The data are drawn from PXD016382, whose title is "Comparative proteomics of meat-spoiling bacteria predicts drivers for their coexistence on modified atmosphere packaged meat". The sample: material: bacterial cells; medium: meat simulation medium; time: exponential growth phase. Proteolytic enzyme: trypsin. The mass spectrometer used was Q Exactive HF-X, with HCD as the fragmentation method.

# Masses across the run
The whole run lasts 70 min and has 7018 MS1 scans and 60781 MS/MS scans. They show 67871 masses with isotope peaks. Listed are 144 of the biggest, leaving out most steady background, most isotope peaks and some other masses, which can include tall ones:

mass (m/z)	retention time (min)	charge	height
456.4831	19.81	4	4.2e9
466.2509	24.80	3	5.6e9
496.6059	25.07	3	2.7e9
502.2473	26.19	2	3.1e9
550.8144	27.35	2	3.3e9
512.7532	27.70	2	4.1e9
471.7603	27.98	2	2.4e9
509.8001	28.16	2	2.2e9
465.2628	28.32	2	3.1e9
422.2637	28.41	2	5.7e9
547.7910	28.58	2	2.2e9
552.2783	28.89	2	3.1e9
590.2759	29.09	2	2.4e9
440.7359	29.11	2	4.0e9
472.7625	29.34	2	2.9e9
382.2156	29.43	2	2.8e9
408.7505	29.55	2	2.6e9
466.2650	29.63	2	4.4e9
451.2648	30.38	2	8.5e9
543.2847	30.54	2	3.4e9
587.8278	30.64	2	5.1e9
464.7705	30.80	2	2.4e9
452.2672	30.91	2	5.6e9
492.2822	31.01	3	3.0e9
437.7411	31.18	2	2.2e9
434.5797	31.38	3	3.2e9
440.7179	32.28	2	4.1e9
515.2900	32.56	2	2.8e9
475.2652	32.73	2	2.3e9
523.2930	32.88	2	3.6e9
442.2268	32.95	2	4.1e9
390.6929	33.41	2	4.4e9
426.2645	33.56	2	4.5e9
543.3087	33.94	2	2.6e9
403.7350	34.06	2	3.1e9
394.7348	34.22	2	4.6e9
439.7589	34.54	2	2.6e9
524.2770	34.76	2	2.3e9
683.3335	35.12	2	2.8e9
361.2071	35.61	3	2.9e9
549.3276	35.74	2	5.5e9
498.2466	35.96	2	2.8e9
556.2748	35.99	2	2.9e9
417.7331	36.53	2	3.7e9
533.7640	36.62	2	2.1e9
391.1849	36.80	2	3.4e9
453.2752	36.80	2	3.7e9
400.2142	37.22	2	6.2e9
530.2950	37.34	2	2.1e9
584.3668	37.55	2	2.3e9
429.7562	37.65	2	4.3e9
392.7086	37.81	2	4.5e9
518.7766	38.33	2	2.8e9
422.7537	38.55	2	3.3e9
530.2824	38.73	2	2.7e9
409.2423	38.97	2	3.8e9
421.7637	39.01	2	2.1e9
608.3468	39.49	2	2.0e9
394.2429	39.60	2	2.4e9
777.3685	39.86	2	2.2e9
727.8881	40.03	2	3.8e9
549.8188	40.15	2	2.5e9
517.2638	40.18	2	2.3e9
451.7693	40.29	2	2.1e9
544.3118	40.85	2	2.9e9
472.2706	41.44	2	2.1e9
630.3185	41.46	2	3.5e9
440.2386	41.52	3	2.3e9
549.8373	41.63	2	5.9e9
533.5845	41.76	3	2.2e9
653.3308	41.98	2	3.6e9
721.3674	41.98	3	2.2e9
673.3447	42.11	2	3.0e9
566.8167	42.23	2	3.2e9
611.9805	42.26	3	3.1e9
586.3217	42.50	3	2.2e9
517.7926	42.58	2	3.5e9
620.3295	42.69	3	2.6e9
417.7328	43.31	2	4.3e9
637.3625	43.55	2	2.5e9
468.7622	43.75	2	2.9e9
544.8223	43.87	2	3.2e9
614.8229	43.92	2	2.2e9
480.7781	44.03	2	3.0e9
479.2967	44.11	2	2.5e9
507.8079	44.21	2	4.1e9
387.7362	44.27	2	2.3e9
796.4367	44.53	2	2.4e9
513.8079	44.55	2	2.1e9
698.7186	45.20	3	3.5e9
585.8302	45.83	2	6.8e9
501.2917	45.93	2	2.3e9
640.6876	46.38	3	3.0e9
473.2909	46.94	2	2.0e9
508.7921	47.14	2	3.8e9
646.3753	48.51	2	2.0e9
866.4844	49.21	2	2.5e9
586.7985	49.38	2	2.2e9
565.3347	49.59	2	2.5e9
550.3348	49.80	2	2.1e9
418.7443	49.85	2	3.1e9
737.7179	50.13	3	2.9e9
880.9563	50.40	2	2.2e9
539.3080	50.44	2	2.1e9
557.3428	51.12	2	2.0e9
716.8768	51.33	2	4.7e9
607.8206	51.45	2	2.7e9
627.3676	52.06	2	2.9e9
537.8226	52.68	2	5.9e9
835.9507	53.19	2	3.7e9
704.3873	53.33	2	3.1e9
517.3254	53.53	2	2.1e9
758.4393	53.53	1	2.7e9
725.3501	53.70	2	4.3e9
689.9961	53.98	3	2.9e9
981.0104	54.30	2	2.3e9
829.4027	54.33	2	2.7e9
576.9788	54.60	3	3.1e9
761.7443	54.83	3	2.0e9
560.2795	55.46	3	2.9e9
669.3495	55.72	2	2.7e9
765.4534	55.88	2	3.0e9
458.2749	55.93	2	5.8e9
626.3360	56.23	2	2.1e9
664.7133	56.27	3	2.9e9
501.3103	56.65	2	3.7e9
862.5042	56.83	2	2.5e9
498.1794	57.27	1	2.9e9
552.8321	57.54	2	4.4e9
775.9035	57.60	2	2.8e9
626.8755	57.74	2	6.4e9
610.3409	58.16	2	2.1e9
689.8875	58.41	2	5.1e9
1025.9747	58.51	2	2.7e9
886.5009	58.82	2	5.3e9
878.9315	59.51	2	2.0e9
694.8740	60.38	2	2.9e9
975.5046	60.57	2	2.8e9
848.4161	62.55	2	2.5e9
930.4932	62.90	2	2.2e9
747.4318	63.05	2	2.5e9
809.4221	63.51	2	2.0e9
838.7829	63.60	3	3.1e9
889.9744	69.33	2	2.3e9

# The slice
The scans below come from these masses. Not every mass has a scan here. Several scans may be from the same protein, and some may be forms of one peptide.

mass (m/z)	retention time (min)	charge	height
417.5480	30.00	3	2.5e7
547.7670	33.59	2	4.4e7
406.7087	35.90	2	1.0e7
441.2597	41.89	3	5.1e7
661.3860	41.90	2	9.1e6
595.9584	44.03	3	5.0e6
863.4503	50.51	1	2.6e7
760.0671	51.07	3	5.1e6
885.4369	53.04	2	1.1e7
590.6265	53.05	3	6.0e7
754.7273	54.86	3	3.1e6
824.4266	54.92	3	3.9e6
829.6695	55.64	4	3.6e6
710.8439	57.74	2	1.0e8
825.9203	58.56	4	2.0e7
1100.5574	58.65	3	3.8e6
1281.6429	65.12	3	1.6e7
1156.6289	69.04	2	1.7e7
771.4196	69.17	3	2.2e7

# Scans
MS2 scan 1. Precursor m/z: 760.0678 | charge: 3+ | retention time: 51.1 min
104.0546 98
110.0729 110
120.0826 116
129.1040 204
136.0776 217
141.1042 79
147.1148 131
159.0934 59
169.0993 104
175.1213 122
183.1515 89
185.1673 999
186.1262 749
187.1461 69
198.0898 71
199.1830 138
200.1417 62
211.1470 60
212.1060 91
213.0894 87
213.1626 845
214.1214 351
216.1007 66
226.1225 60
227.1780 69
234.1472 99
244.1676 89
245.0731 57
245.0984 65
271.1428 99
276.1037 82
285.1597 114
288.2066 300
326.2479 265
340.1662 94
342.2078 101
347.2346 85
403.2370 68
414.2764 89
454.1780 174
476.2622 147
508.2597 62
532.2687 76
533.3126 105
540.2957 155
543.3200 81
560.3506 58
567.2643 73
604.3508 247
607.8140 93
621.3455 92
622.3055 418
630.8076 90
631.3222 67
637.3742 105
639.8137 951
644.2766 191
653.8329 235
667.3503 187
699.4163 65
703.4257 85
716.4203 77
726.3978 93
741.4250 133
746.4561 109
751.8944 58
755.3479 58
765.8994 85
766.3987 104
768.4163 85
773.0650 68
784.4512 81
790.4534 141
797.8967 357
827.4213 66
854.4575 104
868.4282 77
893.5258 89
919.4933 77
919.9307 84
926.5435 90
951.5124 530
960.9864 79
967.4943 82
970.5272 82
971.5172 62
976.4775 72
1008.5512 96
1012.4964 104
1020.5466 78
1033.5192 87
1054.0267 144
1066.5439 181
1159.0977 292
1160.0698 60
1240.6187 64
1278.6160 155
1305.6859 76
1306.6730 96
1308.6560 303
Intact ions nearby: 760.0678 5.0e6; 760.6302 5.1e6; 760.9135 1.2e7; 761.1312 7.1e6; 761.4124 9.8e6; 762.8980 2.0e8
Candidates, best first:
#1 LVILDEPM[+15.9949]NGLDPQSVHDLR isolated at M+1 | confident
Fragment annotation: 104.0546 [M immonium], 110.0729 [H immonium], 175.1213 [y1], 185.1673 [a2], 213.1626 [b2], 285.1597 [int(NGL)], 288.2066 [y2], 326.2479 [b3], 342.2078 [int(ILD)], 403.2370 [y3], 476.2622 [y8++], 540.2957 [y4], 644.2766 [int(PM[+15.9949]NGLD)], 726.3978 [y6], 765.8994 [y14-CH4SO++], 766.3987 [y14-CH4SO++ isotope], 797.8967 [y14++], 854.4575 [y7], 919.9307 [y16++], 951.5124 [y8], 976.4775 [y17++], 1066.5439 [y9], 1308.6560 [b12-H2O]

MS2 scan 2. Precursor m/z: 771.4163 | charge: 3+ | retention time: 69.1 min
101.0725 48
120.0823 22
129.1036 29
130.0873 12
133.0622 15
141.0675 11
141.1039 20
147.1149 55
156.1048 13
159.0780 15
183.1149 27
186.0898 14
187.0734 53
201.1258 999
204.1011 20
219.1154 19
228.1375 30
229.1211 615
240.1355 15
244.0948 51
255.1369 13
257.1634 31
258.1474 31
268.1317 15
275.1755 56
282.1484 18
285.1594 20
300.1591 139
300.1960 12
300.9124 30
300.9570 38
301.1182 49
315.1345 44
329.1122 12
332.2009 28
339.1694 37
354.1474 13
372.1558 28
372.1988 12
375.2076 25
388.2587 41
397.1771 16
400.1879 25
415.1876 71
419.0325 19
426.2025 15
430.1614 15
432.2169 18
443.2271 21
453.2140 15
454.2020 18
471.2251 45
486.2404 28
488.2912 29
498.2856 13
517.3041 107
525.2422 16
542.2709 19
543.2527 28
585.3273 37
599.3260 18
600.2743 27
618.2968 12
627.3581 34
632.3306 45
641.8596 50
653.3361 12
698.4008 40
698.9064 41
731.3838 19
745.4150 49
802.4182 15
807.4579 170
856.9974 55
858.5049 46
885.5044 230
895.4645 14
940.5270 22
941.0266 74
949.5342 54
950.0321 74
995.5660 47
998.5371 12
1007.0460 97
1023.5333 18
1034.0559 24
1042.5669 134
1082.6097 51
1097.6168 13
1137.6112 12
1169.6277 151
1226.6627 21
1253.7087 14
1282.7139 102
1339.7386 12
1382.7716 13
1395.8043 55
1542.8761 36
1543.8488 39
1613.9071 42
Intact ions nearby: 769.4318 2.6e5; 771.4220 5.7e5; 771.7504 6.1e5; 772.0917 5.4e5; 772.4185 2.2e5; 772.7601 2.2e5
Candidates, best first:
#1 DLADQGVAFLISSHLLDELQK | confident
Fragment annotation: 101.0725 [Q immonium], 120.0823 [F immonium], 129.1036 [y1-H2O], 130.0873 [y1-NH3], 147.1149 [y1], 159.0780 [int(AD-CO)], 186.0898 [int(QG)], 187.0734 [int(AD)], 201.1258 [a2], 219.1154 [int(AF)], 228.1375 [int(GVA)], 229.1211 [b2], 244.0948 [int(DQ)], 257.1634 [y2-H2O], 258.1474 [y2-NH3], 275.1755 [y2], 282.1484 [b3-H2O], 285.1594 [int(QGV)], 300.1591 [b3], 301.1182 [int(DQG)], 315.1345 [int(ADQ)], 332.2009 [int(AFL)], 372.1558 [int(ADQG)], 375.2076 [int(GVAF)], 388.2587 [y3], 397.1771 [b4-H2O], 400.1879 [int(DQGV)], 415.1876 [b4], 498.2856 [y8++], 517.3041 [y4], 525.2422 [b5-H2O], 543.2527 [b5], 585.3273 [y10++], 600.2743 [b6], 632.3306 [y5], 641.8596 [y11++], 698.4008 [y12++], 698.9064 [y12++ isotope], 745.4150 [y6], 807.4579 [y14++], 856.9974 [y15++], 858.5049 [y7], 885.5044 [y16++], 940.5270 [y17-H2O++], 941.0266 [y17-NH3++], 949.5342 [y17++], 950.0321 [y17++ isotope], 995.5660 [y8], 998.5371 [y18-NH3++], 1007.0460 [y18++], 1034.0559 [y19-NH3++], 1042.5669 [y19++], 1082.6097 [y9], 1169.6277 [y10], 1282.7139 [y11], 1395.8043 [y12], 1542.8761 [y13], 1613.9071 [y14]

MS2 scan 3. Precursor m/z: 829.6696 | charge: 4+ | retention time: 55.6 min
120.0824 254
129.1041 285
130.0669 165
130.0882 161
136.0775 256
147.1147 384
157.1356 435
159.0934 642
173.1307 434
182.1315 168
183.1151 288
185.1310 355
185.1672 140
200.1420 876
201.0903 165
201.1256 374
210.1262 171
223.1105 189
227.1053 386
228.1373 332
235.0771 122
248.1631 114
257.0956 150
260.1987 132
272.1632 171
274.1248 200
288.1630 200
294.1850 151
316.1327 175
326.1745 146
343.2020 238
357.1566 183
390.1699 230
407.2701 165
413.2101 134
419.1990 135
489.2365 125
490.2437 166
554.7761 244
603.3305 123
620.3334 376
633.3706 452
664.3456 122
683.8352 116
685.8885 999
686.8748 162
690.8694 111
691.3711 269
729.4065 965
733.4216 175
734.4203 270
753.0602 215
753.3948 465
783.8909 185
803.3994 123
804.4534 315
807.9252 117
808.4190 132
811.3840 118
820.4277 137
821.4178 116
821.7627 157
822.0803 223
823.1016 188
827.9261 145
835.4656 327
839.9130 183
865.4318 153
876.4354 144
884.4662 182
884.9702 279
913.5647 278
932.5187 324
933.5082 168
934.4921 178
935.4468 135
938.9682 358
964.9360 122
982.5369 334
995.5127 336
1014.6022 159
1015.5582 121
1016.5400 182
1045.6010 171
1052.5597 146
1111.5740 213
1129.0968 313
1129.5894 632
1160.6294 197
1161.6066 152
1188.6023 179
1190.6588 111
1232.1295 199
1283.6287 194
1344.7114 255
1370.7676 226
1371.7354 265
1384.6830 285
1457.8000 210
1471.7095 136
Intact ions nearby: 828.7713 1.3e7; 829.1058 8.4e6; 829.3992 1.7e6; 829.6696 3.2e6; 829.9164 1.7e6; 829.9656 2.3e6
Candidates, best first:
#1 AITGLM[+15.9949]SYSN[+0.9840]GTILFDDKPITFSDHQALDK | leaning
Fragment annotation: 120.0824 [F immonium], 129.1041 [y1-H2O], 130.0882 [y1-NH3], 136.0775 [Y immonium], 147.1147 [y1], 157.1356 [a2], 185.1310 [b2], 343.2020 [b4], 603.3305 [b6], 807.9252 [y14++], 865.4318 [y15++], 938.9682 [y16++], 995.5127 [y17++], 1188.6023 [y21++], 1232.1295 [y22++]

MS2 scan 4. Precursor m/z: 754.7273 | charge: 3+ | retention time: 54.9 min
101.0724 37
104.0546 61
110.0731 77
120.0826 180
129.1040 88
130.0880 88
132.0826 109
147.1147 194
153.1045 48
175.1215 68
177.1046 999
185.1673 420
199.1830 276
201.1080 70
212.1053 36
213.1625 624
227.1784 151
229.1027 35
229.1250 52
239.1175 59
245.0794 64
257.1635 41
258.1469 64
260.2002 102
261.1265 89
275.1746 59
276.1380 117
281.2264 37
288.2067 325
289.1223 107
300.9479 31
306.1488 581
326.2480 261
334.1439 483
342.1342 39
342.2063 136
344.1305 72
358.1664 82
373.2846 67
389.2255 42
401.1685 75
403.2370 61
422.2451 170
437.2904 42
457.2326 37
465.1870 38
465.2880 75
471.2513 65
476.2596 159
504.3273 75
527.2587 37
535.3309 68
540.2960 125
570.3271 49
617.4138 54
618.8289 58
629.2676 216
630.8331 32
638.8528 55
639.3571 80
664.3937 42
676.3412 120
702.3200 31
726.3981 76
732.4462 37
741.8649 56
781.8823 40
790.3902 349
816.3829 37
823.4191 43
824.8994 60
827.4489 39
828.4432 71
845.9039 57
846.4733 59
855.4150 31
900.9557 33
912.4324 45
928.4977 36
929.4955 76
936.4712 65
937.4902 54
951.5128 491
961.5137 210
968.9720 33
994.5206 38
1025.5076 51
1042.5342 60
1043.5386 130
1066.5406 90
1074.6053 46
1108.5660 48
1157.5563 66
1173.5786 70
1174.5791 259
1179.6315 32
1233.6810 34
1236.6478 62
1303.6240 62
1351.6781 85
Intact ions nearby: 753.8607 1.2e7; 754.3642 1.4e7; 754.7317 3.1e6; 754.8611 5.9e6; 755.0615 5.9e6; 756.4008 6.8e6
Candidates, best first:
#1 LVILDEPMN[+0.9840]GLDPQSVHDLR | confident
Fragment annotation: 101.0724 [Q immonium], 104.0546 [M immonium], 110.0731 [H immonium], 175.1215 [y1], 185.1673 [a2], 213.1625 [b2], 288.2067 [y2], 326.2480 [b3], 342.1342 [int(DEP)], 342.2063 [int(ILD)], 344.1305 [int(PMN[+0.9840])], 358.1664 [int(LDE)], 401.1685 [int(N[+0.9840]GLD)], 403.2370 [y3], 471.2513 [int(ILDE)], 476.2596 [y8++], 540.2960 [y4], 618.8289 [y11++], 629.2676 [int(PMN[+0.9840]GLD)], 676.3412 [y12++], 726.3981 [y6], 741.8649 [y13++], 781.8823 [y14-NH3++], 790.3902 [y14++], 845.9039 [y15-H2O++], 912.4324 [y16++], 951.5128 [y8], 968.9720 [y17++], 1025.5076 [y18++], 1066.5406 [y9], 1179.6315 [y10], 1236.6478 [y11], 1351.6781 [y12]

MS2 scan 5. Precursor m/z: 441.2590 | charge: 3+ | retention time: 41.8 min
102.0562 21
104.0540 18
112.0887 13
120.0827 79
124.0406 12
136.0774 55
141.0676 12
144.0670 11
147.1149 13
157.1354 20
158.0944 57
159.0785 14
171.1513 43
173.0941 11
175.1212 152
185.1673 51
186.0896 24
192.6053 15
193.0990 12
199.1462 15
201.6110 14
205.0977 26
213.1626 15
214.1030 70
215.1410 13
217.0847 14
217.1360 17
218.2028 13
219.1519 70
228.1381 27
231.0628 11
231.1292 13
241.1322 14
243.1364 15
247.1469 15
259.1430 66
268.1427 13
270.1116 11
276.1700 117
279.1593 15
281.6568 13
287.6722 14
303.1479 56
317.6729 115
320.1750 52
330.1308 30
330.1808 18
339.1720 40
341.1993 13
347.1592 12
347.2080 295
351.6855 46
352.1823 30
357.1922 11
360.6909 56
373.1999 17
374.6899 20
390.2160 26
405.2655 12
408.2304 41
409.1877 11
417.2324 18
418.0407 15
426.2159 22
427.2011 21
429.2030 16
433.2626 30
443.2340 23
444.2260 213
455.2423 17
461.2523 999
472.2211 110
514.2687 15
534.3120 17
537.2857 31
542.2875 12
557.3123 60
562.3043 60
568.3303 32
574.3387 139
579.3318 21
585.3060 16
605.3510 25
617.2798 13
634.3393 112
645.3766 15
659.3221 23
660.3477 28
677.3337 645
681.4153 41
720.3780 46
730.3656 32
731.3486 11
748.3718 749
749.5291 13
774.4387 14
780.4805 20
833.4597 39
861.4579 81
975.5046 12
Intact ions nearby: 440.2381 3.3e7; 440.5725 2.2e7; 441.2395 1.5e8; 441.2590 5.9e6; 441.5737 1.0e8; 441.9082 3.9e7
Candidates, best first:
#1 LVDDVVIINHGK | fairly confident
Fragment annotation: 147.1149 [y1], 185.1673 [a2], 213.1626 [b2], 341.1993 [y3], 455.2423 [y4], 542.2875 [b5], 568.3303 [y5], 579.3318 [b11-H2O++], 681.4153 [y6], 780.4805 [y7]
Probable second peptide in the scan: YRIEDALNATR (3+, m/z 441.24): 175.1212 [y1], 276.1700 [y2], 320.1750 [b2], 347.2080 [y3], 433.2626 [b3], 461.2523 [y4], 562.3043 [b4], 574.3387 [y5], 645.3766 [y6], 677.3337 [b5], 748.3718 [b6], 861.4579 [b7], 975.5046 [b8]

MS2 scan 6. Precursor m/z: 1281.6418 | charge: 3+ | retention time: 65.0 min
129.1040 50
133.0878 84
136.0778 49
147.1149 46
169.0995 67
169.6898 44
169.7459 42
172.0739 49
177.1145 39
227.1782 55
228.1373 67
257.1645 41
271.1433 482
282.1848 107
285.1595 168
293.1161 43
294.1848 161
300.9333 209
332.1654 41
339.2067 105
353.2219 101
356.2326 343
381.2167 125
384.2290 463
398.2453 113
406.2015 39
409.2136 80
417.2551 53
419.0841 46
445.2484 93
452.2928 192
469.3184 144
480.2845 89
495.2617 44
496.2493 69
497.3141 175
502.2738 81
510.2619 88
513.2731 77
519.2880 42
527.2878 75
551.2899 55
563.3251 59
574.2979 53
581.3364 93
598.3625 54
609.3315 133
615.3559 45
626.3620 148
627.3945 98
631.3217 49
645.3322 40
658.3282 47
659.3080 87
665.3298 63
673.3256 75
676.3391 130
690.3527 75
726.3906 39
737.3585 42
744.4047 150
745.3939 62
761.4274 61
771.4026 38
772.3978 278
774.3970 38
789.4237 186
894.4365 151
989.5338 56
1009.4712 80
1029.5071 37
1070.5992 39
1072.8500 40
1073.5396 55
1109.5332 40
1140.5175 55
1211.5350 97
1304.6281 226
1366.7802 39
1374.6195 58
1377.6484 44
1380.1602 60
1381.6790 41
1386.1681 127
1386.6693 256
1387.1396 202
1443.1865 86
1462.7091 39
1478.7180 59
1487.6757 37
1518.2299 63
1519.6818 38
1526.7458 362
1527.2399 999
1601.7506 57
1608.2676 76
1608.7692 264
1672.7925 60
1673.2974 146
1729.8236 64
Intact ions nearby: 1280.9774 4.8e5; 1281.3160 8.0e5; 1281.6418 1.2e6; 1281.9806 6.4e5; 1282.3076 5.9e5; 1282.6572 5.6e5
Candidates, best first:
#1 VGNLIEYPAIYPN[+0.9840]MTALEHLNLYAMDTQNAADFK isolated at M+1 | tentative
#2 VGNLIEYPAIYPNMTALEHLNLYAMDTQNAADFK isolated at M+2 | doubtful
#3 VGNLIEYPAIYPNMTALEHLN[+0.9840]LYAMDTQNAADFK isolated at M+1 | doubtful
Fragment annotation, taking the likeliest candidate: 129.1040 [a2], 136.0778 [Y immonium], 147.1149 [y1], 169.0995 [int(PA)], 172.0739 [int(GN)], 227.1782 [int(LI)], 228.1373 [int(NL)], 271.1433 [b3], 282.1848 [int(PAI)], 285.1595 [int(GNL)], 293.1161 [int(EY)], 294.1848 [y2], 332.1654 [int(YPA)], 356.2326 [a4], 384.2290 [b4], 398.2453 [int(GNLI)], 406.2015 [int(IEY)], 409.2136 [y3], 445.2484 [int(YPAI)], 469.3184 [a5], 480.2845 [b5-NH3], 497.3141 [b5], 519.2880 [int(LIEY)], 551.2899 [y5], 598.3625 [a6], 609.3315 [b6-NH3], 626.3620 [b6], 665.3298 [y6], 761.4274 [a7], 771.4026 [b7-H2O], 772.3978 [b7-NH3], 789.4237 [b7], 894.4365 [y8], 1009.4712 [y9], 1070.5992 [b10], 1140.5175 [y10], 1211.5350 [y11], 1374.6195 [y12], 1377.6484 [y24-H2O++], 1386.6693 [y24++], 1443.1865 [y25++], 1478.7180 [y26++], 1518.2299 [y27-H2O++], 1527.2399 [y27++], 1601.7506 [y14], 1608.7692 [y28++], 1673.2974 [y29++], 1729.8236 [y30++]

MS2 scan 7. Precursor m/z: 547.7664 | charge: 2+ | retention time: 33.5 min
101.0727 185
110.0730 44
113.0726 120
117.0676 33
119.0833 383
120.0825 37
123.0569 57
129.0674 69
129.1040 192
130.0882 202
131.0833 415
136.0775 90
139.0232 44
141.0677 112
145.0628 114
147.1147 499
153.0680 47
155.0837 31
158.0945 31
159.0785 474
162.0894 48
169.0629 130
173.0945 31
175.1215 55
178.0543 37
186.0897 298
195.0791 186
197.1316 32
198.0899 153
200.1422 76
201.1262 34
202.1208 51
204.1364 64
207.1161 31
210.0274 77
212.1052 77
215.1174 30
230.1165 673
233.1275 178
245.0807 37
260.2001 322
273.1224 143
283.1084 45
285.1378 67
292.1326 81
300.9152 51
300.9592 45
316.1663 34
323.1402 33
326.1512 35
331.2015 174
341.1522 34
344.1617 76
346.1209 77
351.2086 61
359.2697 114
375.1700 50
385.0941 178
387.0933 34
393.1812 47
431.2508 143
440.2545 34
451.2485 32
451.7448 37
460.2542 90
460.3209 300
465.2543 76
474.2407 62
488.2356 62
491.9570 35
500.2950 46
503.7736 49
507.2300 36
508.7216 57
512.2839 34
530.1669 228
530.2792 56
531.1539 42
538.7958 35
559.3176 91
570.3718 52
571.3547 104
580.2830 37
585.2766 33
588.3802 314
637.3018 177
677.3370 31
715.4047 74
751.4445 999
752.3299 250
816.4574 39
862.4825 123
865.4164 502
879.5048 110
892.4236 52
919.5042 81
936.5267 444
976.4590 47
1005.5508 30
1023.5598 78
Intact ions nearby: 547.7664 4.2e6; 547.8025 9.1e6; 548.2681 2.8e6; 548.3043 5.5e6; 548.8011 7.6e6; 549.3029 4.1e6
Candidates, best first:
#1 TQIDGDNFGK | confident
Fragment annotation: 101.0727 [Q immonium], 120.0825 [F immonium], 129.1040 [y1-H2O], 130.0882 [y1-NH3], 147.1147 [y1], 202.1208 [a2], 204.1364 [y2], 212.1052 [b2-H2O], 230.1165 [b2], 351.2086 [y3], 465.2543 [y4], 488.2356 [y9-H2O++], 580.2830 [y5], 637.3018 [y6], 752.3299 [y7], 865.4164 [y8], 976.4590 [y9-NH3]
Probable second peptide in the scan: ASGQYQTVIK (2+, m/z 547.80): 159.0785 [b2], 260.2001 [y2], 344.1617 [b4], 359.2697 [y3], 460.3209 [y4], 507.2300 [b5], 588.3802 [y5], 751.4445 [y6], 879.5048 [y7], 936.5267 [y8], 1023.5598 [y9]

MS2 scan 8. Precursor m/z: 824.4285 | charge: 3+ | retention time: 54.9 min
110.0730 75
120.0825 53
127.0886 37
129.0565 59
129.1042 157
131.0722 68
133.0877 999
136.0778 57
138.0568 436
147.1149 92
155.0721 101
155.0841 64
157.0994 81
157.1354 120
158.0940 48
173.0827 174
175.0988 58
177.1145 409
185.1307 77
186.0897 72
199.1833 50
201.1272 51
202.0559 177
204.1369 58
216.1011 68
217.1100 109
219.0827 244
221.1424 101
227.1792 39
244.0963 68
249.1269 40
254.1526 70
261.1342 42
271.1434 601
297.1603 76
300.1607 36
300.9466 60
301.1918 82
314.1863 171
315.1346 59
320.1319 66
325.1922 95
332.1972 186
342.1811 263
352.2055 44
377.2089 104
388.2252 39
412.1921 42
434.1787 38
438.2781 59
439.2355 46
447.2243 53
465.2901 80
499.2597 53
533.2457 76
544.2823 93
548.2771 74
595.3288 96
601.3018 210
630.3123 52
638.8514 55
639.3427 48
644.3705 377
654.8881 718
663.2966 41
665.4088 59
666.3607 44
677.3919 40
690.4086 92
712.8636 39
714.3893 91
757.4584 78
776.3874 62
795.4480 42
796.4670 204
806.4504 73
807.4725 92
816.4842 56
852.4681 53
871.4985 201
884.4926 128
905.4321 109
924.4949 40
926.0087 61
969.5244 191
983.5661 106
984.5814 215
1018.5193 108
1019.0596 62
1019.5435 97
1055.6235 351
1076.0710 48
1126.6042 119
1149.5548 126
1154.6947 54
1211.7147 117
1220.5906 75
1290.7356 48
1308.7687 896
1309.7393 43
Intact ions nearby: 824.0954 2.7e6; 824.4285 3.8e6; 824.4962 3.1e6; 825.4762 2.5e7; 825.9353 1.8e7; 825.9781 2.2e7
Candidates, best first:
#1 AM[+15.9949]TNVSFNVEAGHIVGLIGPN[+0.9840]GAGK isolated at M+1 | doubtful
Fragment annotation: 110.0730 [H immonium], 120.0825 [F immonium], 129.1042 [y1-H2O], 147.1149 [y1], 155.0841 [b2-CH4SO], 204.1369 [y2], 219.0827 [b2], 314.1863 [y4-H2O], 320.1319 [b3], 332.1972 [y4], 434.1787 [b4], 447.2243 [y5], 533.2457 [b5], 544.2823 [y6], 601.3018 [y7], 714.3893 [y8], 795.4480 [y17++], 852.4681 [y18++], 884.4926 [y10], 926.0087 [y19++], 969.5244 [y20++], 983.5661 [y11], 1019.0596 [y21++], 1076.0710 [y22++], 1126.6042 [y23++], 1290.7356 [y14]

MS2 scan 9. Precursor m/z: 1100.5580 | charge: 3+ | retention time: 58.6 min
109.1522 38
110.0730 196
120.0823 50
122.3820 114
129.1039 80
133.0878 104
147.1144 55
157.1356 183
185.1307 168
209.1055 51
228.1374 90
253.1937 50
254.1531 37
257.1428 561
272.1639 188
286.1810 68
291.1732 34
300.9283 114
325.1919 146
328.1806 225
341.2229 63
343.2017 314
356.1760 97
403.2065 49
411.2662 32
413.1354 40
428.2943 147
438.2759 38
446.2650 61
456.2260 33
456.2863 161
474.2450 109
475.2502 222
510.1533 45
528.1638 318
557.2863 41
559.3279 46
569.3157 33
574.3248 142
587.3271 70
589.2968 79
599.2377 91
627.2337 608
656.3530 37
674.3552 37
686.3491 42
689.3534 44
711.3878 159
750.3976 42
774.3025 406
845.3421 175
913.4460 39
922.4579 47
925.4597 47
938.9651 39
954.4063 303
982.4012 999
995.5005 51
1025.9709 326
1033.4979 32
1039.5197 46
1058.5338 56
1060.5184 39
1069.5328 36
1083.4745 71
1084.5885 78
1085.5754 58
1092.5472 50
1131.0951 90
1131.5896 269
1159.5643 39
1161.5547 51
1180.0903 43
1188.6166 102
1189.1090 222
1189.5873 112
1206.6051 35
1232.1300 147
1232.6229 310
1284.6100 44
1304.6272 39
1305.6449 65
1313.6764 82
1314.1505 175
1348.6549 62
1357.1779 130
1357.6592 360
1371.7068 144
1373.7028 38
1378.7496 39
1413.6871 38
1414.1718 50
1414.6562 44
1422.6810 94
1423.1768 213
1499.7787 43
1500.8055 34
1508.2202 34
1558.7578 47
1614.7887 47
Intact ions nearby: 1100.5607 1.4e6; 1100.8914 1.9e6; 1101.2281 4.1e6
Candidates, best first:
#1 AITGLMSYSN[+0.9840]GTILFDDKPITFSDHQALDK | fairly confident
Fragment annotation: 110.0730 [H immonium], 120.0823 [F immonium], 129.1039 [y1-H2O], 147.1144 [y1], 157.1356 [a2], 185.1307 [b2], 254.1531 [int(ITG-H2O)], 272.1639 [int(ITG)], 286.1810 [b3], 325.1919 [b4-H2O], 343.2017 [b4], 403.2065 [int(TGLM)], 438.2759 [b5-H2O], 446.2650 [y4], 456.2863 [b5], 557.2863 [y5-NH3], 569.3157 [b6-H2O], 574.3248 [y5], 587.3271 [b6], 656.3530 [b7-H2O], 674.3552 [b7], 686.3491 [y12++], 711.3878 [y6], 750.3976 [y13++], 913.4460 [y8], 938.9651 [y16++], 995.5005 [y17++], 1060.5184 [y9], 1131.0951 [y20++], 1161.5547 [y10], 1180.0903 [y21-NH3++], 1188.6166 [y21++], 1189.1090 [y21++ isotope], 1232.1300 [y22++], 1232.6229 [y22++ isotope], 1304.6272 [y23-H2O++], 1348.6549 [y24-NH3++], 1357.1779 [y24++], 1371.7068 [y12], 1413.6871 [y25-H2O++], 1414.1718 [y25-NH3++], 1422.6810 [y25++], 1423.1768 [y25++ isotope], 1499.7787 [y13], 1614.7887 [y14]

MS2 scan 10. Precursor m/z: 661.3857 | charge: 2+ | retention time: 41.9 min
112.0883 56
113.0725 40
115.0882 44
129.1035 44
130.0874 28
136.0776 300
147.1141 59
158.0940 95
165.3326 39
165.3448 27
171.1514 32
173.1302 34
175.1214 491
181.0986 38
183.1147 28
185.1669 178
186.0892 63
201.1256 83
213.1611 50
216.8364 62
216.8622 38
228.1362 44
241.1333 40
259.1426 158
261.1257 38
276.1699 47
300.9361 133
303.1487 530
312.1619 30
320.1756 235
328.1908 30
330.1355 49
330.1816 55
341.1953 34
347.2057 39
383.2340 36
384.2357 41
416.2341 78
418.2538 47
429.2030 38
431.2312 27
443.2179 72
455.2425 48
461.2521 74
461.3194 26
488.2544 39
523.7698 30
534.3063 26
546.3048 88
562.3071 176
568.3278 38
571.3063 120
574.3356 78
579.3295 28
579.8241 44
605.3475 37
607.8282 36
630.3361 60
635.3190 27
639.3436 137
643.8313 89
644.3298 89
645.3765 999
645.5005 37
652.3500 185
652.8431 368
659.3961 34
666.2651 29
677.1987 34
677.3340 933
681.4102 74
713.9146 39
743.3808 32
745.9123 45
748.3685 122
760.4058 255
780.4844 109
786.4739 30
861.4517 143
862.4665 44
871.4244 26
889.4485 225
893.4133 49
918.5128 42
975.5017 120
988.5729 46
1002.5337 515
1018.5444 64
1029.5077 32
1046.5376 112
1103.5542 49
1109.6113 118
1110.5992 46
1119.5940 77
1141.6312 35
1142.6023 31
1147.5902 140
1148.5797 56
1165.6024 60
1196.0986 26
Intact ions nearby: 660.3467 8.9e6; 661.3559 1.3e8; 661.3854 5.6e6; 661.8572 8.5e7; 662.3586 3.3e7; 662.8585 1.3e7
Same neutral mass as scan 5, at another charge and at about the same time. The peaks in common include that scan's b2, y1, y3, y4, y5, y6 and y7.
Candidates, best first:
#1 LVDDVVIINHGK | fairly confident
Fragment annotation: 129.1035 [y1-H2O], 130.0874 [y1-NH3], 147.1141 [y1], 185.1669 [a2], 213.1611 [b2], 328.1908 [b3], 341.1953 [y3], 443.2179 [b4], 455.2425 [y4], 546.3048 [y10-H2O++], 568.3278 [y5], 579.3295 [b11-H2O++], 579.8241 [b11-NH3++], 681.4102 [y6], 780.4844 [y7], 1109.6113 [y10]
Probable second peptide in the scan: YRIEDALNATR (2+, m/z 661.36): 175.1214 [y1], 276.1699 [y2], 320.1756 [b2], 347.2057 [y3], 461.2521 [y4], 562.3071 [b4], 574.3356 [y5], 645.3765 [y6], 677.3340 [b5], 748.3685 [b6], 760.4058 [y7], 861.4517 [b7], 889.4485 [y8], 975.5017 [b8], 1002.5337 [y9], 1046.5376 [b9], 1147.5902 [b10]

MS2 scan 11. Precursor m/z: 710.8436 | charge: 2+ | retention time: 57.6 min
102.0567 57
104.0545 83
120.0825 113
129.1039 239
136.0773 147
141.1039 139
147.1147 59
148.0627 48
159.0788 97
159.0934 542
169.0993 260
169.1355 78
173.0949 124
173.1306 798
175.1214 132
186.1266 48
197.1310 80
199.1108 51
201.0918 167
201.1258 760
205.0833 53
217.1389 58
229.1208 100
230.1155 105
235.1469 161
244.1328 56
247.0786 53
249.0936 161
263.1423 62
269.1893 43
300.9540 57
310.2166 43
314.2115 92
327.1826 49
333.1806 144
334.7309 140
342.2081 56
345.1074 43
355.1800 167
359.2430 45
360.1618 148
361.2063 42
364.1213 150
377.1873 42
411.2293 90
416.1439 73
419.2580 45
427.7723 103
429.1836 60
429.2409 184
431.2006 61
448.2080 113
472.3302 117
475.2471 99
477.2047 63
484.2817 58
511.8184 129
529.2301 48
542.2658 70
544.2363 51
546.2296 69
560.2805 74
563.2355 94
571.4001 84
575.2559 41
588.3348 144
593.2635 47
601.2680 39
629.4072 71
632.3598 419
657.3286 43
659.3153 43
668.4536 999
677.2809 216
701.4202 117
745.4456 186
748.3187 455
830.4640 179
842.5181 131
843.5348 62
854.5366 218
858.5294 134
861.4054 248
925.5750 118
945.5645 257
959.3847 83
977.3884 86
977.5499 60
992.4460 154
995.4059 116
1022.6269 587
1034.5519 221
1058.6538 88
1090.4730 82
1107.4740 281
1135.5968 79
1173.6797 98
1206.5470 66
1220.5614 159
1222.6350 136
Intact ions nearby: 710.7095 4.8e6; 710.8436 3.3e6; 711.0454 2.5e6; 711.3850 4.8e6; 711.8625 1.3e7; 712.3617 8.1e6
Candidates, best first:
#1 SLLDMLANDDKGE | confident
Fragment annotation: 102.0567 [E immonium], 104.0545 [M immonium], 148.0627 [y1], 173.1306 [a2], 201.1258 [b2], 205.0833 [y2], 314.2115 [b3], 333.1806 [y3], 342.2081 [int(LLD)], 345.1074 [int(NDD)], 360.1618 [int(LDM)], 411.2293 [b4-H2O], 416.1439 [int(ANDD)], 429.2409 [b4], 431.2006 [y8++], 448.2080 [y4], 542.2658 [b5-H2O], 560.2805 [b5], 563.2355 [y5], 677.2809 [y6], 748.3187 [y7], 861.4054 [y8], 992.4460 [y9], 1107.4740 [y10], 1220.5614 [y11]

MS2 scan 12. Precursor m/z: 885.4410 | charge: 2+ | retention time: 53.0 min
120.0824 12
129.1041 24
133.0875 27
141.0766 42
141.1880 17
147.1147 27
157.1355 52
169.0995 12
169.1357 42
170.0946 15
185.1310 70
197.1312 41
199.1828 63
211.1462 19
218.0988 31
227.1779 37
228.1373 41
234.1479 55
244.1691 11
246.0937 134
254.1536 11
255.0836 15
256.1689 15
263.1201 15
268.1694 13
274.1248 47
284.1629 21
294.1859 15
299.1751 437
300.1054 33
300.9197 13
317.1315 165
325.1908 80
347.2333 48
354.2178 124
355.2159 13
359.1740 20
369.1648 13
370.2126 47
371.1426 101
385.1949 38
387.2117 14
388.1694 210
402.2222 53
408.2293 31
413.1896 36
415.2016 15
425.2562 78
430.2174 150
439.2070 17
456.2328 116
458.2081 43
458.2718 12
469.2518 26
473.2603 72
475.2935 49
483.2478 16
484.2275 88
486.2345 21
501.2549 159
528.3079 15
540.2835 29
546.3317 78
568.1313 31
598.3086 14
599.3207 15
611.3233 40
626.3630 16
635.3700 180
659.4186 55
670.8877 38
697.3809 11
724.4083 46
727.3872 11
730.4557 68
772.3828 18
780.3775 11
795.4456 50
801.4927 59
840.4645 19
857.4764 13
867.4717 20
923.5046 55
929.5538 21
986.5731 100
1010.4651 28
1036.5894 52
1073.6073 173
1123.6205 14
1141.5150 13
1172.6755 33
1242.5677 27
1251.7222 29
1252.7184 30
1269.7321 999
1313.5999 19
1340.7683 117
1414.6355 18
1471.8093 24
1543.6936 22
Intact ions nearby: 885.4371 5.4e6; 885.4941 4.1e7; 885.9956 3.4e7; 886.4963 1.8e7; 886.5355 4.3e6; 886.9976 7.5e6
Candidates, best first:
#1 IIETATMTEFFSHDK | fairly confident
Fragment annotation: 120.0824 [F immonium], 129.1041 [y1-H2O], 147.1147 [y1], 199.1828 [a2], 227.1779 [b2], 486.2345 [y4], 528.3079 [b5], 780.3775 [y6], 1010.4651 [y8], 1141.5150 [y9], 1242.5677 [y10], 1313.5999 [y11], 1414.6355 [y12], 1543.6936 [y13]

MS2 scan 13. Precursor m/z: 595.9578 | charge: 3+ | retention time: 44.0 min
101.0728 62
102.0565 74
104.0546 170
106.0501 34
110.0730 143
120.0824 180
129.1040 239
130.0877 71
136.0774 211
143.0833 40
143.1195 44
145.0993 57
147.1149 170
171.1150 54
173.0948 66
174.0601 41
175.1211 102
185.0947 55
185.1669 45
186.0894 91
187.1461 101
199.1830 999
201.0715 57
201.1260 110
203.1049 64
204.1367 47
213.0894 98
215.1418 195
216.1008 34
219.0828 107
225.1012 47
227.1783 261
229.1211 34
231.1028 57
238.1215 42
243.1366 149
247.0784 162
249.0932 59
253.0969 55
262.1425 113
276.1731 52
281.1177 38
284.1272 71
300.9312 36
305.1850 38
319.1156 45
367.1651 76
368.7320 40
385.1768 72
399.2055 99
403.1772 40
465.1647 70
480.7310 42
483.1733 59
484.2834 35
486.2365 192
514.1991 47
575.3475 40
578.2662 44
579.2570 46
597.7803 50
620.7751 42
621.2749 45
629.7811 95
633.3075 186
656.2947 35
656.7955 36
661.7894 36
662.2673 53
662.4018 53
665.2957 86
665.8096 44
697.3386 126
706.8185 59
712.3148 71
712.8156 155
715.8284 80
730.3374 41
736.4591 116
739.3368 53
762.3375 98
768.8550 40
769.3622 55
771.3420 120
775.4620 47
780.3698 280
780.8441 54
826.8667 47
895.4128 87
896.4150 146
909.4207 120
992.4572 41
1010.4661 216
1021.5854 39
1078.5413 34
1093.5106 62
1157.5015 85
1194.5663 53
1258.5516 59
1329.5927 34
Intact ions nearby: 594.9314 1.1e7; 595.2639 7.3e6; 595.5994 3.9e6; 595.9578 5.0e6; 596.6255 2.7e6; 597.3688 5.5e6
Against scan 12, the neutral mass is about 15.98 Da heavier. The peaks in common include that scan's b2, y1, y4, y6 and y8. Shifted by that mass: scan 12's y9 to 1157.5015, y10 to 1258.5516, y11 to 1329.5927.
Candidates, best first:
#1 IIETATM[+15.9949]TEFFSHDK | confident
Fragment annotation: 102.0565 [E immonium], 104.0546 [M immonium], 110.0730 [H immonium], 120.0824 [F immonium], 129.1040 [y1-H2O], 130.0877 [y1-NH3], 145.0993 [int(TA-CO)], 147.1149 [y1], 173.0948 [int(TA)], 199.1830 [a2], 215.1418 [int(IE-CO)], 225.1012 [int(SH)], 227.1783 [b2], 243.1366 [int(IE)], 249.0932 [int(TM[+15.9949])], 253.0969 [int(HD)], 262.1425 [y2], 399.2055 [y3], 486.2365 [y4], 579.2570 [y9++], 597.7803 [y10-CH4SO++], 620.7751 [y10-H2O++], 621.2749 [y10-NH3++], 629.7811 [y10++], 633.3075 [y5], 656.2947 [y11-H2O++], 656.7955 [y11-NH3++], 665.2957 [y11++], 706.8185 [y12-H2O++], 715.8284 [y12++], 771.3420 [y13-H2O++], 780.3698 [y6], 909.4207 [y7], 992.4572 [y8-H2O], 1010.4661 [y8], 1093.5106 [y9-CH4SO], 1157.5015 [y9], 1258.5516 [y10], 1329.5927 [y11]

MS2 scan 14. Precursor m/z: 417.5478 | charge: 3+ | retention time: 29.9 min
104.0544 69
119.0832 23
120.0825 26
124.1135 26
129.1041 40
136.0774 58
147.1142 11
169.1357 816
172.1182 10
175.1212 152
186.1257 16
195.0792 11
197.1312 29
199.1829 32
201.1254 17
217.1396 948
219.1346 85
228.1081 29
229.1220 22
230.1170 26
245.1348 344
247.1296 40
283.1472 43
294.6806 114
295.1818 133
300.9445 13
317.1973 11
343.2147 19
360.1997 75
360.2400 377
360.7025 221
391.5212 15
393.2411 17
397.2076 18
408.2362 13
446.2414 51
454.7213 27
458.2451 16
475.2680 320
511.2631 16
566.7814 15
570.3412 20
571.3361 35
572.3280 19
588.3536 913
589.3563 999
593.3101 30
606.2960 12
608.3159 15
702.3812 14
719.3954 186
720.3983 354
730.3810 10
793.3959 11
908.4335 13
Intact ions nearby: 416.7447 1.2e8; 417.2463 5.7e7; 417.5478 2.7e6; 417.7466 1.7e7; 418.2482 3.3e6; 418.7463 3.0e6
Relative to scan 7, the neutral mass is about 156.10 Da heavier. Recurring here: scan 7's b2. Moved by the same mass: that scan's y2 to 360.2400 (y3 here), y7 to 908.4335 (y8 here).
Candidates, best first:
#1 TQIDGDNFGKR | fairly confident
Fragment annotation: 120.0825 [F immonium], 175.1212 [y1], 230.1170 [b2], 343.2147 [y3-NH3], 360.2400 [y3], 397.2076 [y7++], 454.7213 [y8++], 511.2631 [y9++], 566.7814 [y10-NH3++], 908.4335 [y8]

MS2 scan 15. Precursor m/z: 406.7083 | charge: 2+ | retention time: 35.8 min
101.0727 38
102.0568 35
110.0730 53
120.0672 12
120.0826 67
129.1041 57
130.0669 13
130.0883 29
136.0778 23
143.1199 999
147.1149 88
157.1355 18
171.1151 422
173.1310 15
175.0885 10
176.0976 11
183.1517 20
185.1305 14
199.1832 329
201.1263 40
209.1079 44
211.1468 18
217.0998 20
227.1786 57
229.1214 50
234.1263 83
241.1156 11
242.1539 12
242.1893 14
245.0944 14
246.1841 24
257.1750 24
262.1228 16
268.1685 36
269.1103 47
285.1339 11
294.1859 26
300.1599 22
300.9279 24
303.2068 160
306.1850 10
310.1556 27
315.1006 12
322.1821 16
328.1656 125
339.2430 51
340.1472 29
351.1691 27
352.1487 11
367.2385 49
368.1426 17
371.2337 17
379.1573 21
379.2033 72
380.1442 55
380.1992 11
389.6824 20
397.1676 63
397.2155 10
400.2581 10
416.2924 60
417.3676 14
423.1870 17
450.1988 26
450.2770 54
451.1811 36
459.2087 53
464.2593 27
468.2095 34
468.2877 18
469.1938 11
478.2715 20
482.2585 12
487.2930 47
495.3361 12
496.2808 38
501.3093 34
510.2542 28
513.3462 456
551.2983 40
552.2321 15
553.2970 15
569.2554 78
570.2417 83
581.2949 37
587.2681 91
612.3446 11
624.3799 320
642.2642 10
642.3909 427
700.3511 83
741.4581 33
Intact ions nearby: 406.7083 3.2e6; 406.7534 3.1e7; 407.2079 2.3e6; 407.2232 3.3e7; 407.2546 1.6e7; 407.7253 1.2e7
Candidates, best first:
#1 NFSLGM[+15.9949]K | fairly confident
Fragment annotation: 120.0826 [F immonium], 130.0883 [y1-NH3], 147.1149 [y1], 234.1263 [a2], 245.0944 [b2-NH3], 262.1228 [b2], 351.1691 [y3], 400.2581 [y4-CH4SO], 464.2593 [y4]

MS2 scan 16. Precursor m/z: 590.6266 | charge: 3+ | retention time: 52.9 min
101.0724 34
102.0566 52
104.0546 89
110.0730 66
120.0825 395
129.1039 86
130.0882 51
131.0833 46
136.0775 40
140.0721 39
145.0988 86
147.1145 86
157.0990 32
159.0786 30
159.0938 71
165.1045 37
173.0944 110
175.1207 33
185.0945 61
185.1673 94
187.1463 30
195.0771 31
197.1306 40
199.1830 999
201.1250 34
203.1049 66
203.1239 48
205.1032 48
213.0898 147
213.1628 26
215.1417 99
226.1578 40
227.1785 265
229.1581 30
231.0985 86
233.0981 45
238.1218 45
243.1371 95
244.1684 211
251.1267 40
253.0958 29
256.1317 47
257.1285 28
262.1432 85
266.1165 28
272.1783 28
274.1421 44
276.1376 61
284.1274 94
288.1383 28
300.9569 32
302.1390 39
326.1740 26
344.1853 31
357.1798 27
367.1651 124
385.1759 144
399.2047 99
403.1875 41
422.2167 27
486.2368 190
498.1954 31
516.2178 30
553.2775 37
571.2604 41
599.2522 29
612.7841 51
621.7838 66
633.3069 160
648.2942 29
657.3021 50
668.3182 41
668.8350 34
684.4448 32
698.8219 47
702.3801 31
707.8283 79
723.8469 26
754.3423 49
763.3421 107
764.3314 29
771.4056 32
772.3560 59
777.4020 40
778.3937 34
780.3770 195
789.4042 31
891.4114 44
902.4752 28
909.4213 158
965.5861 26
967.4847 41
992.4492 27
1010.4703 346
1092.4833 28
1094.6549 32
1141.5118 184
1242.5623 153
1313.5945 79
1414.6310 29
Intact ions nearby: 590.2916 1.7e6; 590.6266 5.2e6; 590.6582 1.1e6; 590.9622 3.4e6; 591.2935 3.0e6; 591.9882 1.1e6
The same neutral mass as scan 12, at another charge and at about the same time. Shared peaks include scan 12's b2, y1, y4, y6, y8, y9, y10 and y11.
Candidates, best first:
#1 IIETATMTEFFSHDK | confident
Fragment annotation: 102.0566 [E immonium], 104.0546 [M immonium], 110.0730 [H immonium], 120.0825 [F immonium], 129.1039 [y1-H2O], 130.0882 [y1-NH3], 145.0988 [int(TA-CO)], 147.1145 [y1], 173.0944 [int(TA)], 199.1830 [a2], 203.1049 [int(ET-CO)], 205.1032 [int(TM-CO)], 213.0898 [int(ET-H2O)], 215.1417 [int(IE-CO)], 227.1785 [b2], 231.0985 [int(ET)], 233.0981 [int(TM)], 243.1371 [int(IE)], 253.0958 [int(HD)], 256.1317 [int(TAT-H2O)], 262.1432 [y2], 274.1421 [int(TAT)], 284.1274 [int(ETA-H2O)], 302.1390 [int(ETA)], 326.1740 [int(IET-H2O)], 344.1853 [int(IET)], 399.2047 [y3], 403.1875 [int(ETAT)], 486.2368 [y4], 571.2604 [y9++], 612.7841 [y10-H2O++], 621.7838 [y10++], 633.3069 [y5], 648.2942 [y11-H2O++], 657.3021 [y11++], 698.8219 [y12-H2O++], 707.8283 [y12++], 772.3560 [y13++], 780.3770 [y6], 891.4114 [y7-H2O], 909.4213 [y7], 1010.4703 [y8], 1141.5118 [y9], 1242.5623 [y10], 1313.5945 [y11]

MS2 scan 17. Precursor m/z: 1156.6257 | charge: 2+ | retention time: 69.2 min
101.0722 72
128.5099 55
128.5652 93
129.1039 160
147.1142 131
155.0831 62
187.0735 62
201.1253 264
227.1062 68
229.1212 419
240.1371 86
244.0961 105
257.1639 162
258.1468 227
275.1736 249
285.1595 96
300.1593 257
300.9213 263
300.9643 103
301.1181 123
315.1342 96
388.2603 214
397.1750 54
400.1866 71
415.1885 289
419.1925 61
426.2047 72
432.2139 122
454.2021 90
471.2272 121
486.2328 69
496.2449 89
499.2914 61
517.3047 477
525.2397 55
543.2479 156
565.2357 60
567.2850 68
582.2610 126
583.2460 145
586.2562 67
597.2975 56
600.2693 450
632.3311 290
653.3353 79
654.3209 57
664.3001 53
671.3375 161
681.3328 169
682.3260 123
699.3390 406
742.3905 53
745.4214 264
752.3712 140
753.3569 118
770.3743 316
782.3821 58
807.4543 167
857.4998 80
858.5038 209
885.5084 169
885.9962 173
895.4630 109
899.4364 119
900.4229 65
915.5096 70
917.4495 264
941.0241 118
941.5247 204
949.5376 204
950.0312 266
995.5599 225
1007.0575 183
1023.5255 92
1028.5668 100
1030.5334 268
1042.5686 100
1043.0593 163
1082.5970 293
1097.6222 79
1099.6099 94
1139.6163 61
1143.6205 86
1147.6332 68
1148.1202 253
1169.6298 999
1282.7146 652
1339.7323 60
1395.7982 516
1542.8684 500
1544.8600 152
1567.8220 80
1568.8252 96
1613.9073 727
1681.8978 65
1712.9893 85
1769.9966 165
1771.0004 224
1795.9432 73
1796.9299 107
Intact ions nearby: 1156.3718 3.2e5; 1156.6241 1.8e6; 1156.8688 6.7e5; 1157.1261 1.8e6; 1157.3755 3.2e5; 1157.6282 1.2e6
The same neutral mass as scan 2, in a different charge state and at about the same time. Recurring here: scan 2's y12, y13, y14, y14++, y16++, y17++, y18++ and y19++.
Candidates, best first:
#1 DLADQGVAFLISSHLLDELQK | confident
Fragment annotation: 101.0722 [Q immonium], 129.1039 [y1-H2O], 147.1142 [y1], 187.0735 [int(AD)], 201.1253 [a2], 229.1212 [b2], 244.0961 [int(DQ)], 257.1639 [y2-H2O], 258.1468 [y2-NH3], 275.1736 [y2], 285.1595 [int(QGV)], 300.1593 [b3], 301.1181 [int(DQG)], 315.1342 [int(ADQ)], 388.2603 [y3], 397.1750 [b4-H2O], 400.1866 [int(DQGV)], 415.1885 [b4], 499.2914 [y4-H2O], 517.3047 [y4], 525.2397 [b5-H2O], 543.2479 [b5], 582.2610 [b6-H2O], 583.2460 [b6-NH3], 600.2693 [b6], 632.3311 [y5], 681.3328 [b7-H2O], 699.3390 [b7], 745.4214 [y6], 752.3712 [b8-H2O], 753.3569 [b8-NH3], 770.3743 [b8], 807.4543 [y14++], 858.5038 [y7], 885.5084 [y16++], 899.4364 [b9-H2O], 900.4229 [b9-NH3], 917.4495 [b9], 941.0241 [y17-NH3++], 941.5247 [y17-NH3++ isotope], 949.5376 [y17++], 950.0312 [y17++ isotope], 995.5599 [y8], 1007.0575 [y18++], 1030.5334 [b10], 1042.5686 [y19++], 1082.5970 [y9], 1143.6205 [b11], 1148.1202 [prec-NH3++], 1169.6298 [y10], 1282.7146 [y11], 1395.7982 [y12], 1542.8684 [y13], 1567.8220 [b15], 1568.8252 [b15 isotope], 1613.9073 [y14], 1712.9893 [y15], 1769.9966 [y16], 1771.0004 [y16 isotope], 1795.9432 [b17]

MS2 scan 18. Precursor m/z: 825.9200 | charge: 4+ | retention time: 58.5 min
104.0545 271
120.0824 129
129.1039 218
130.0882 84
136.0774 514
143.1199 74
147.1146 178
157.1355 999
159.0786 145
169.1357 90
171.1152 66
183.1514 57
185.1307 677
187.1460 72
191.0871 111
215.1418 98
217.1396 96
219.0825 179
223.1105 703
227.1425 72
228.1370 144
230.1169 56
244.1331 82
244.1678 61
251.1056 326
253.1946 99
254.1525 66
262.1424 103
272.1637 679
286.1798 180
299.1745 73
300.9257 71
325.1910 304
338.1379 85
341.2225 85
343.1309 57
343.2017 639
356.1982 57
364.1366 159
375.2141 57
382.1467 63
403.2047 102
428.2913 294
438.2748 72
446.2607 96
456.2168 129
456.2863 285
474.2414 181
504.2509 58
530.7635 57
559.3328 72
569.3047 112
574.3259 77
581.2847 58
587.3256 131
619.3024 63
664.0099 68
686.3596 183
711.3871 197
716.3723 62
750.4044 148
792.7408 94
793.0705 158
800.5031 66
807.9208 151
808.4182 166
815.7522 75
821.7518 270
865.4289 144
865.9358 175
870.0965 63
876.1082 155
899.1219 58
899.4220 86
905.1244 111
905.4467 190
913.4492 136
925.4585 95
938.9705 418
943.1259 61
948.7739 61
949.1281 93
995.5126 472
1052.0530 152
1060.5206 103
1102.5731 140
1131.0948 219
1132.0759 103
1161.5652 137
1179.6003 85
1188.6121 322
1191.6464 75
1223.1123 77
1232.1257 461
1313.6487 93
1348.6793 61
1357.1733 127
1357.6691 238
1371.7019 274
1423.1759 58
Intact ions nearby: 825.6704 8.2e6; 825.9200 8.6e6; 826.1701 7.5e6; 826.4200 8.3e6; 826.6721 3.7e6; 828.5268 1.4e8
Candidates, best first:
#1 AITGLMSYSN[+0.9840]GTILFDDKPITFSDHQALDK isolated at M+1 | fairly confident
Fragment annotation: 104.0545 [M immonium], 120.0824 [F immonium], 129.1039 [y1-H2O], 130.0882 [y1-NH3], 136.0774 [Y immonium], 143.1199 [int(GL-CO)], 147.1146 [y1], 157.1355 [a2], 159.0786 [int(TG)], 171.1152 [int(GL)], 185.1307 [b2], 187.1460 [int(IT-CO)], 191.0871 [int(MS-CO)], 215.1418 [int(IT)], 219.0825 [int(MS)], 223.1105 [int(SY-CO)], 244.1331 [y2-H2O], 251.1056 [int(SY)], 254.1525 [int(ITG-H2O)], 262.1424 [y2], 272.1637 [int(ITG)], 286.1798 [b3], 325.1910 [b4-H2O], 338.1379 [int(SYS)], 343.2017 [b4], 356.1982 [y6++], 364.1366 [int(MSY-H2O)], 382.1467 [int(MSY)], 403.2047 [int(TGLM)], 428.2913 [a5], 438.2748 [b5-H2O], 446.2607 [y4], 456.2168 [int(DDKP)], 456.2863 [b5], 530.7635 [y9++], 559.3328 [a6], 574.3259 [y5], 581.2847 [y10++], 587.3256 [b6], 664.0099 [y17+++], 686.3596 [y12++], 711.3871 [y6], 750.4044 [y13++], 792.7408 [y21+++], 793.0705 [y21+++ isotope], 807.9208 [y14++], 808.4182 [y14++ isotope], 821.7518 [y22+++], 865.4289 [y15++], 865.9358 [y15++ isotope], 876.1082 [y23+++], 905.1244 [y24+++], 913.4492 [y8], 938.9705 [y16++], 995.5126 [y17++], 1052.0530 [y18++], 1060.5206 [y9], 1102.5731 [y19++], 1131.0948 [y20++], 1161.5652 [y10], 1179.6003 [y21-H2O++], 1188.6121 [y21++], 1223.1123 [y22-H2O++], 1232.1257 [y22++], 1313.6487 [y23++], 1357.1733 [y24++], 1357.6691 [y24++ isotope], 1371.7019 [y12]

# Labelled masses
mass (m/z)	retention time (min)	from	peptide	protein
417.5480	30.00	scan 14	TQIDGDNFGKR	ATP-binding cassette domain-containing protein (A0AB35FYW3)
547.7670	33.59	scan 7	TQIDGDNFGK	ATP-binding cassette domain-containing protein (A0AB35FYW3)
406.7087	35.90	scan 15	NFSLGM[+15.9949]K	ATP-binding cassette domain-containing protein (A0AB35FYW3)
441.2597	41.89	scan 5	LVDDVVIINHGK	ATP-binding cassette domain-containing protein (A0AB35FYW3)
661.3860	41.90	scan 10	LVDDVVIINHGK	ATP-binding cassette domain-containing protein (A0AB35FYW3)
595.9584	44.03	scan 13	IIETATM[+15.9949]TEFFSHDK	ATP-binding cassette domain-containing protein (A0AB35FYW3)
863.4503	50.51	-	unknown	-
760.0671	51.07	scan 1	LVILDEPM[+15.9949]NGLDPQSVHDLR isolated at M+1	ATP-binding cassette domain-containing protein (A0AB35FYW3)
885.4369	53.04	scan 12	IIETATMTEFFSHDK	ATP-binding cassette domain-containing protein (A0AB35FYW3)
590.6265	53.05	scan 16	IIETATMTEFFSHDK	ATP-binding cassette domain-containing protein (A0AB35FYW3)
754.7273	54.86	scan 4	LVILDEPMN[+0.9840]GLDPQSVHDLR	ATP-binding cassette domain-containing protein (A0AB35FYW3)
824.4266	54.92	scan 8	AM[+15.9949]TNVSFNVEAGHIVGLIGPN[+0.9840]GAGK isolated at M+1 (only a guess)	ATP-binding cassette domain-containing protein (A0AB35FYW3), if the peptide is right
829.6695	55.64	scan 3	AITGLM[+15.9949]SYSN[+0.9840]GTILFDDKPITFSDHQALDK (uncertain)	ATP-binding cassette domain-containing protein (A0AB35FYW3), if the peptide is right
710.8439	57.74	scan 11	SLLDMLANDDKGE	ATP-binding cassette domain-containing protein (A0AB35FYW3)
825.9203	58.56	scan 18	AITGLMSYSN[+0.9840]GTILFDDKPITFSDHQALDK isolated at M+1	ATP-binding cassette domain-containing protein (A0AB35FYW3)
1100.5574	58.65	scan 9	AITGLMSYSN[+0.9840]GTILFDDKPITFSDHQALDK	ATP-binding cassette domain-containing protein (A0AB35FYW3)
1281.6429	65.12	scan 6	VGNLIEYPAIYPN[+0.9840]MTALEHLNLYAMDTQNAADFK isolated at M+1 (uncertain)	ATP-binding cassette domain-containing protein (A0AB35FYW3)
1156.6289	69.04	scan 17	DLADQGVAFLISSHLLDELQK	ATP-binding cassette domain-containing protein (A0AB35FYW3)
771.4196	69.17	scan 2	DLADQGVAFLISSHLLDELQK	ATP-binding cassette domain-containing protein (A0AB35FYW3)

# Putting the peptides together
- Scans 1, 2, 4, 5, 6, 7, 9, 10, 11, 12, 13, 14, 15, 16, 17 and 18: 10 peptides of ATP-binding cassette domain-containing protein (KII88_05010, A0AB35FYW3). These scans cover residues 48-111, 117-127, 131-137, 152-171, 176-223 and 289-301 of its 301 residues. Scans 3 and 8 may belong here too.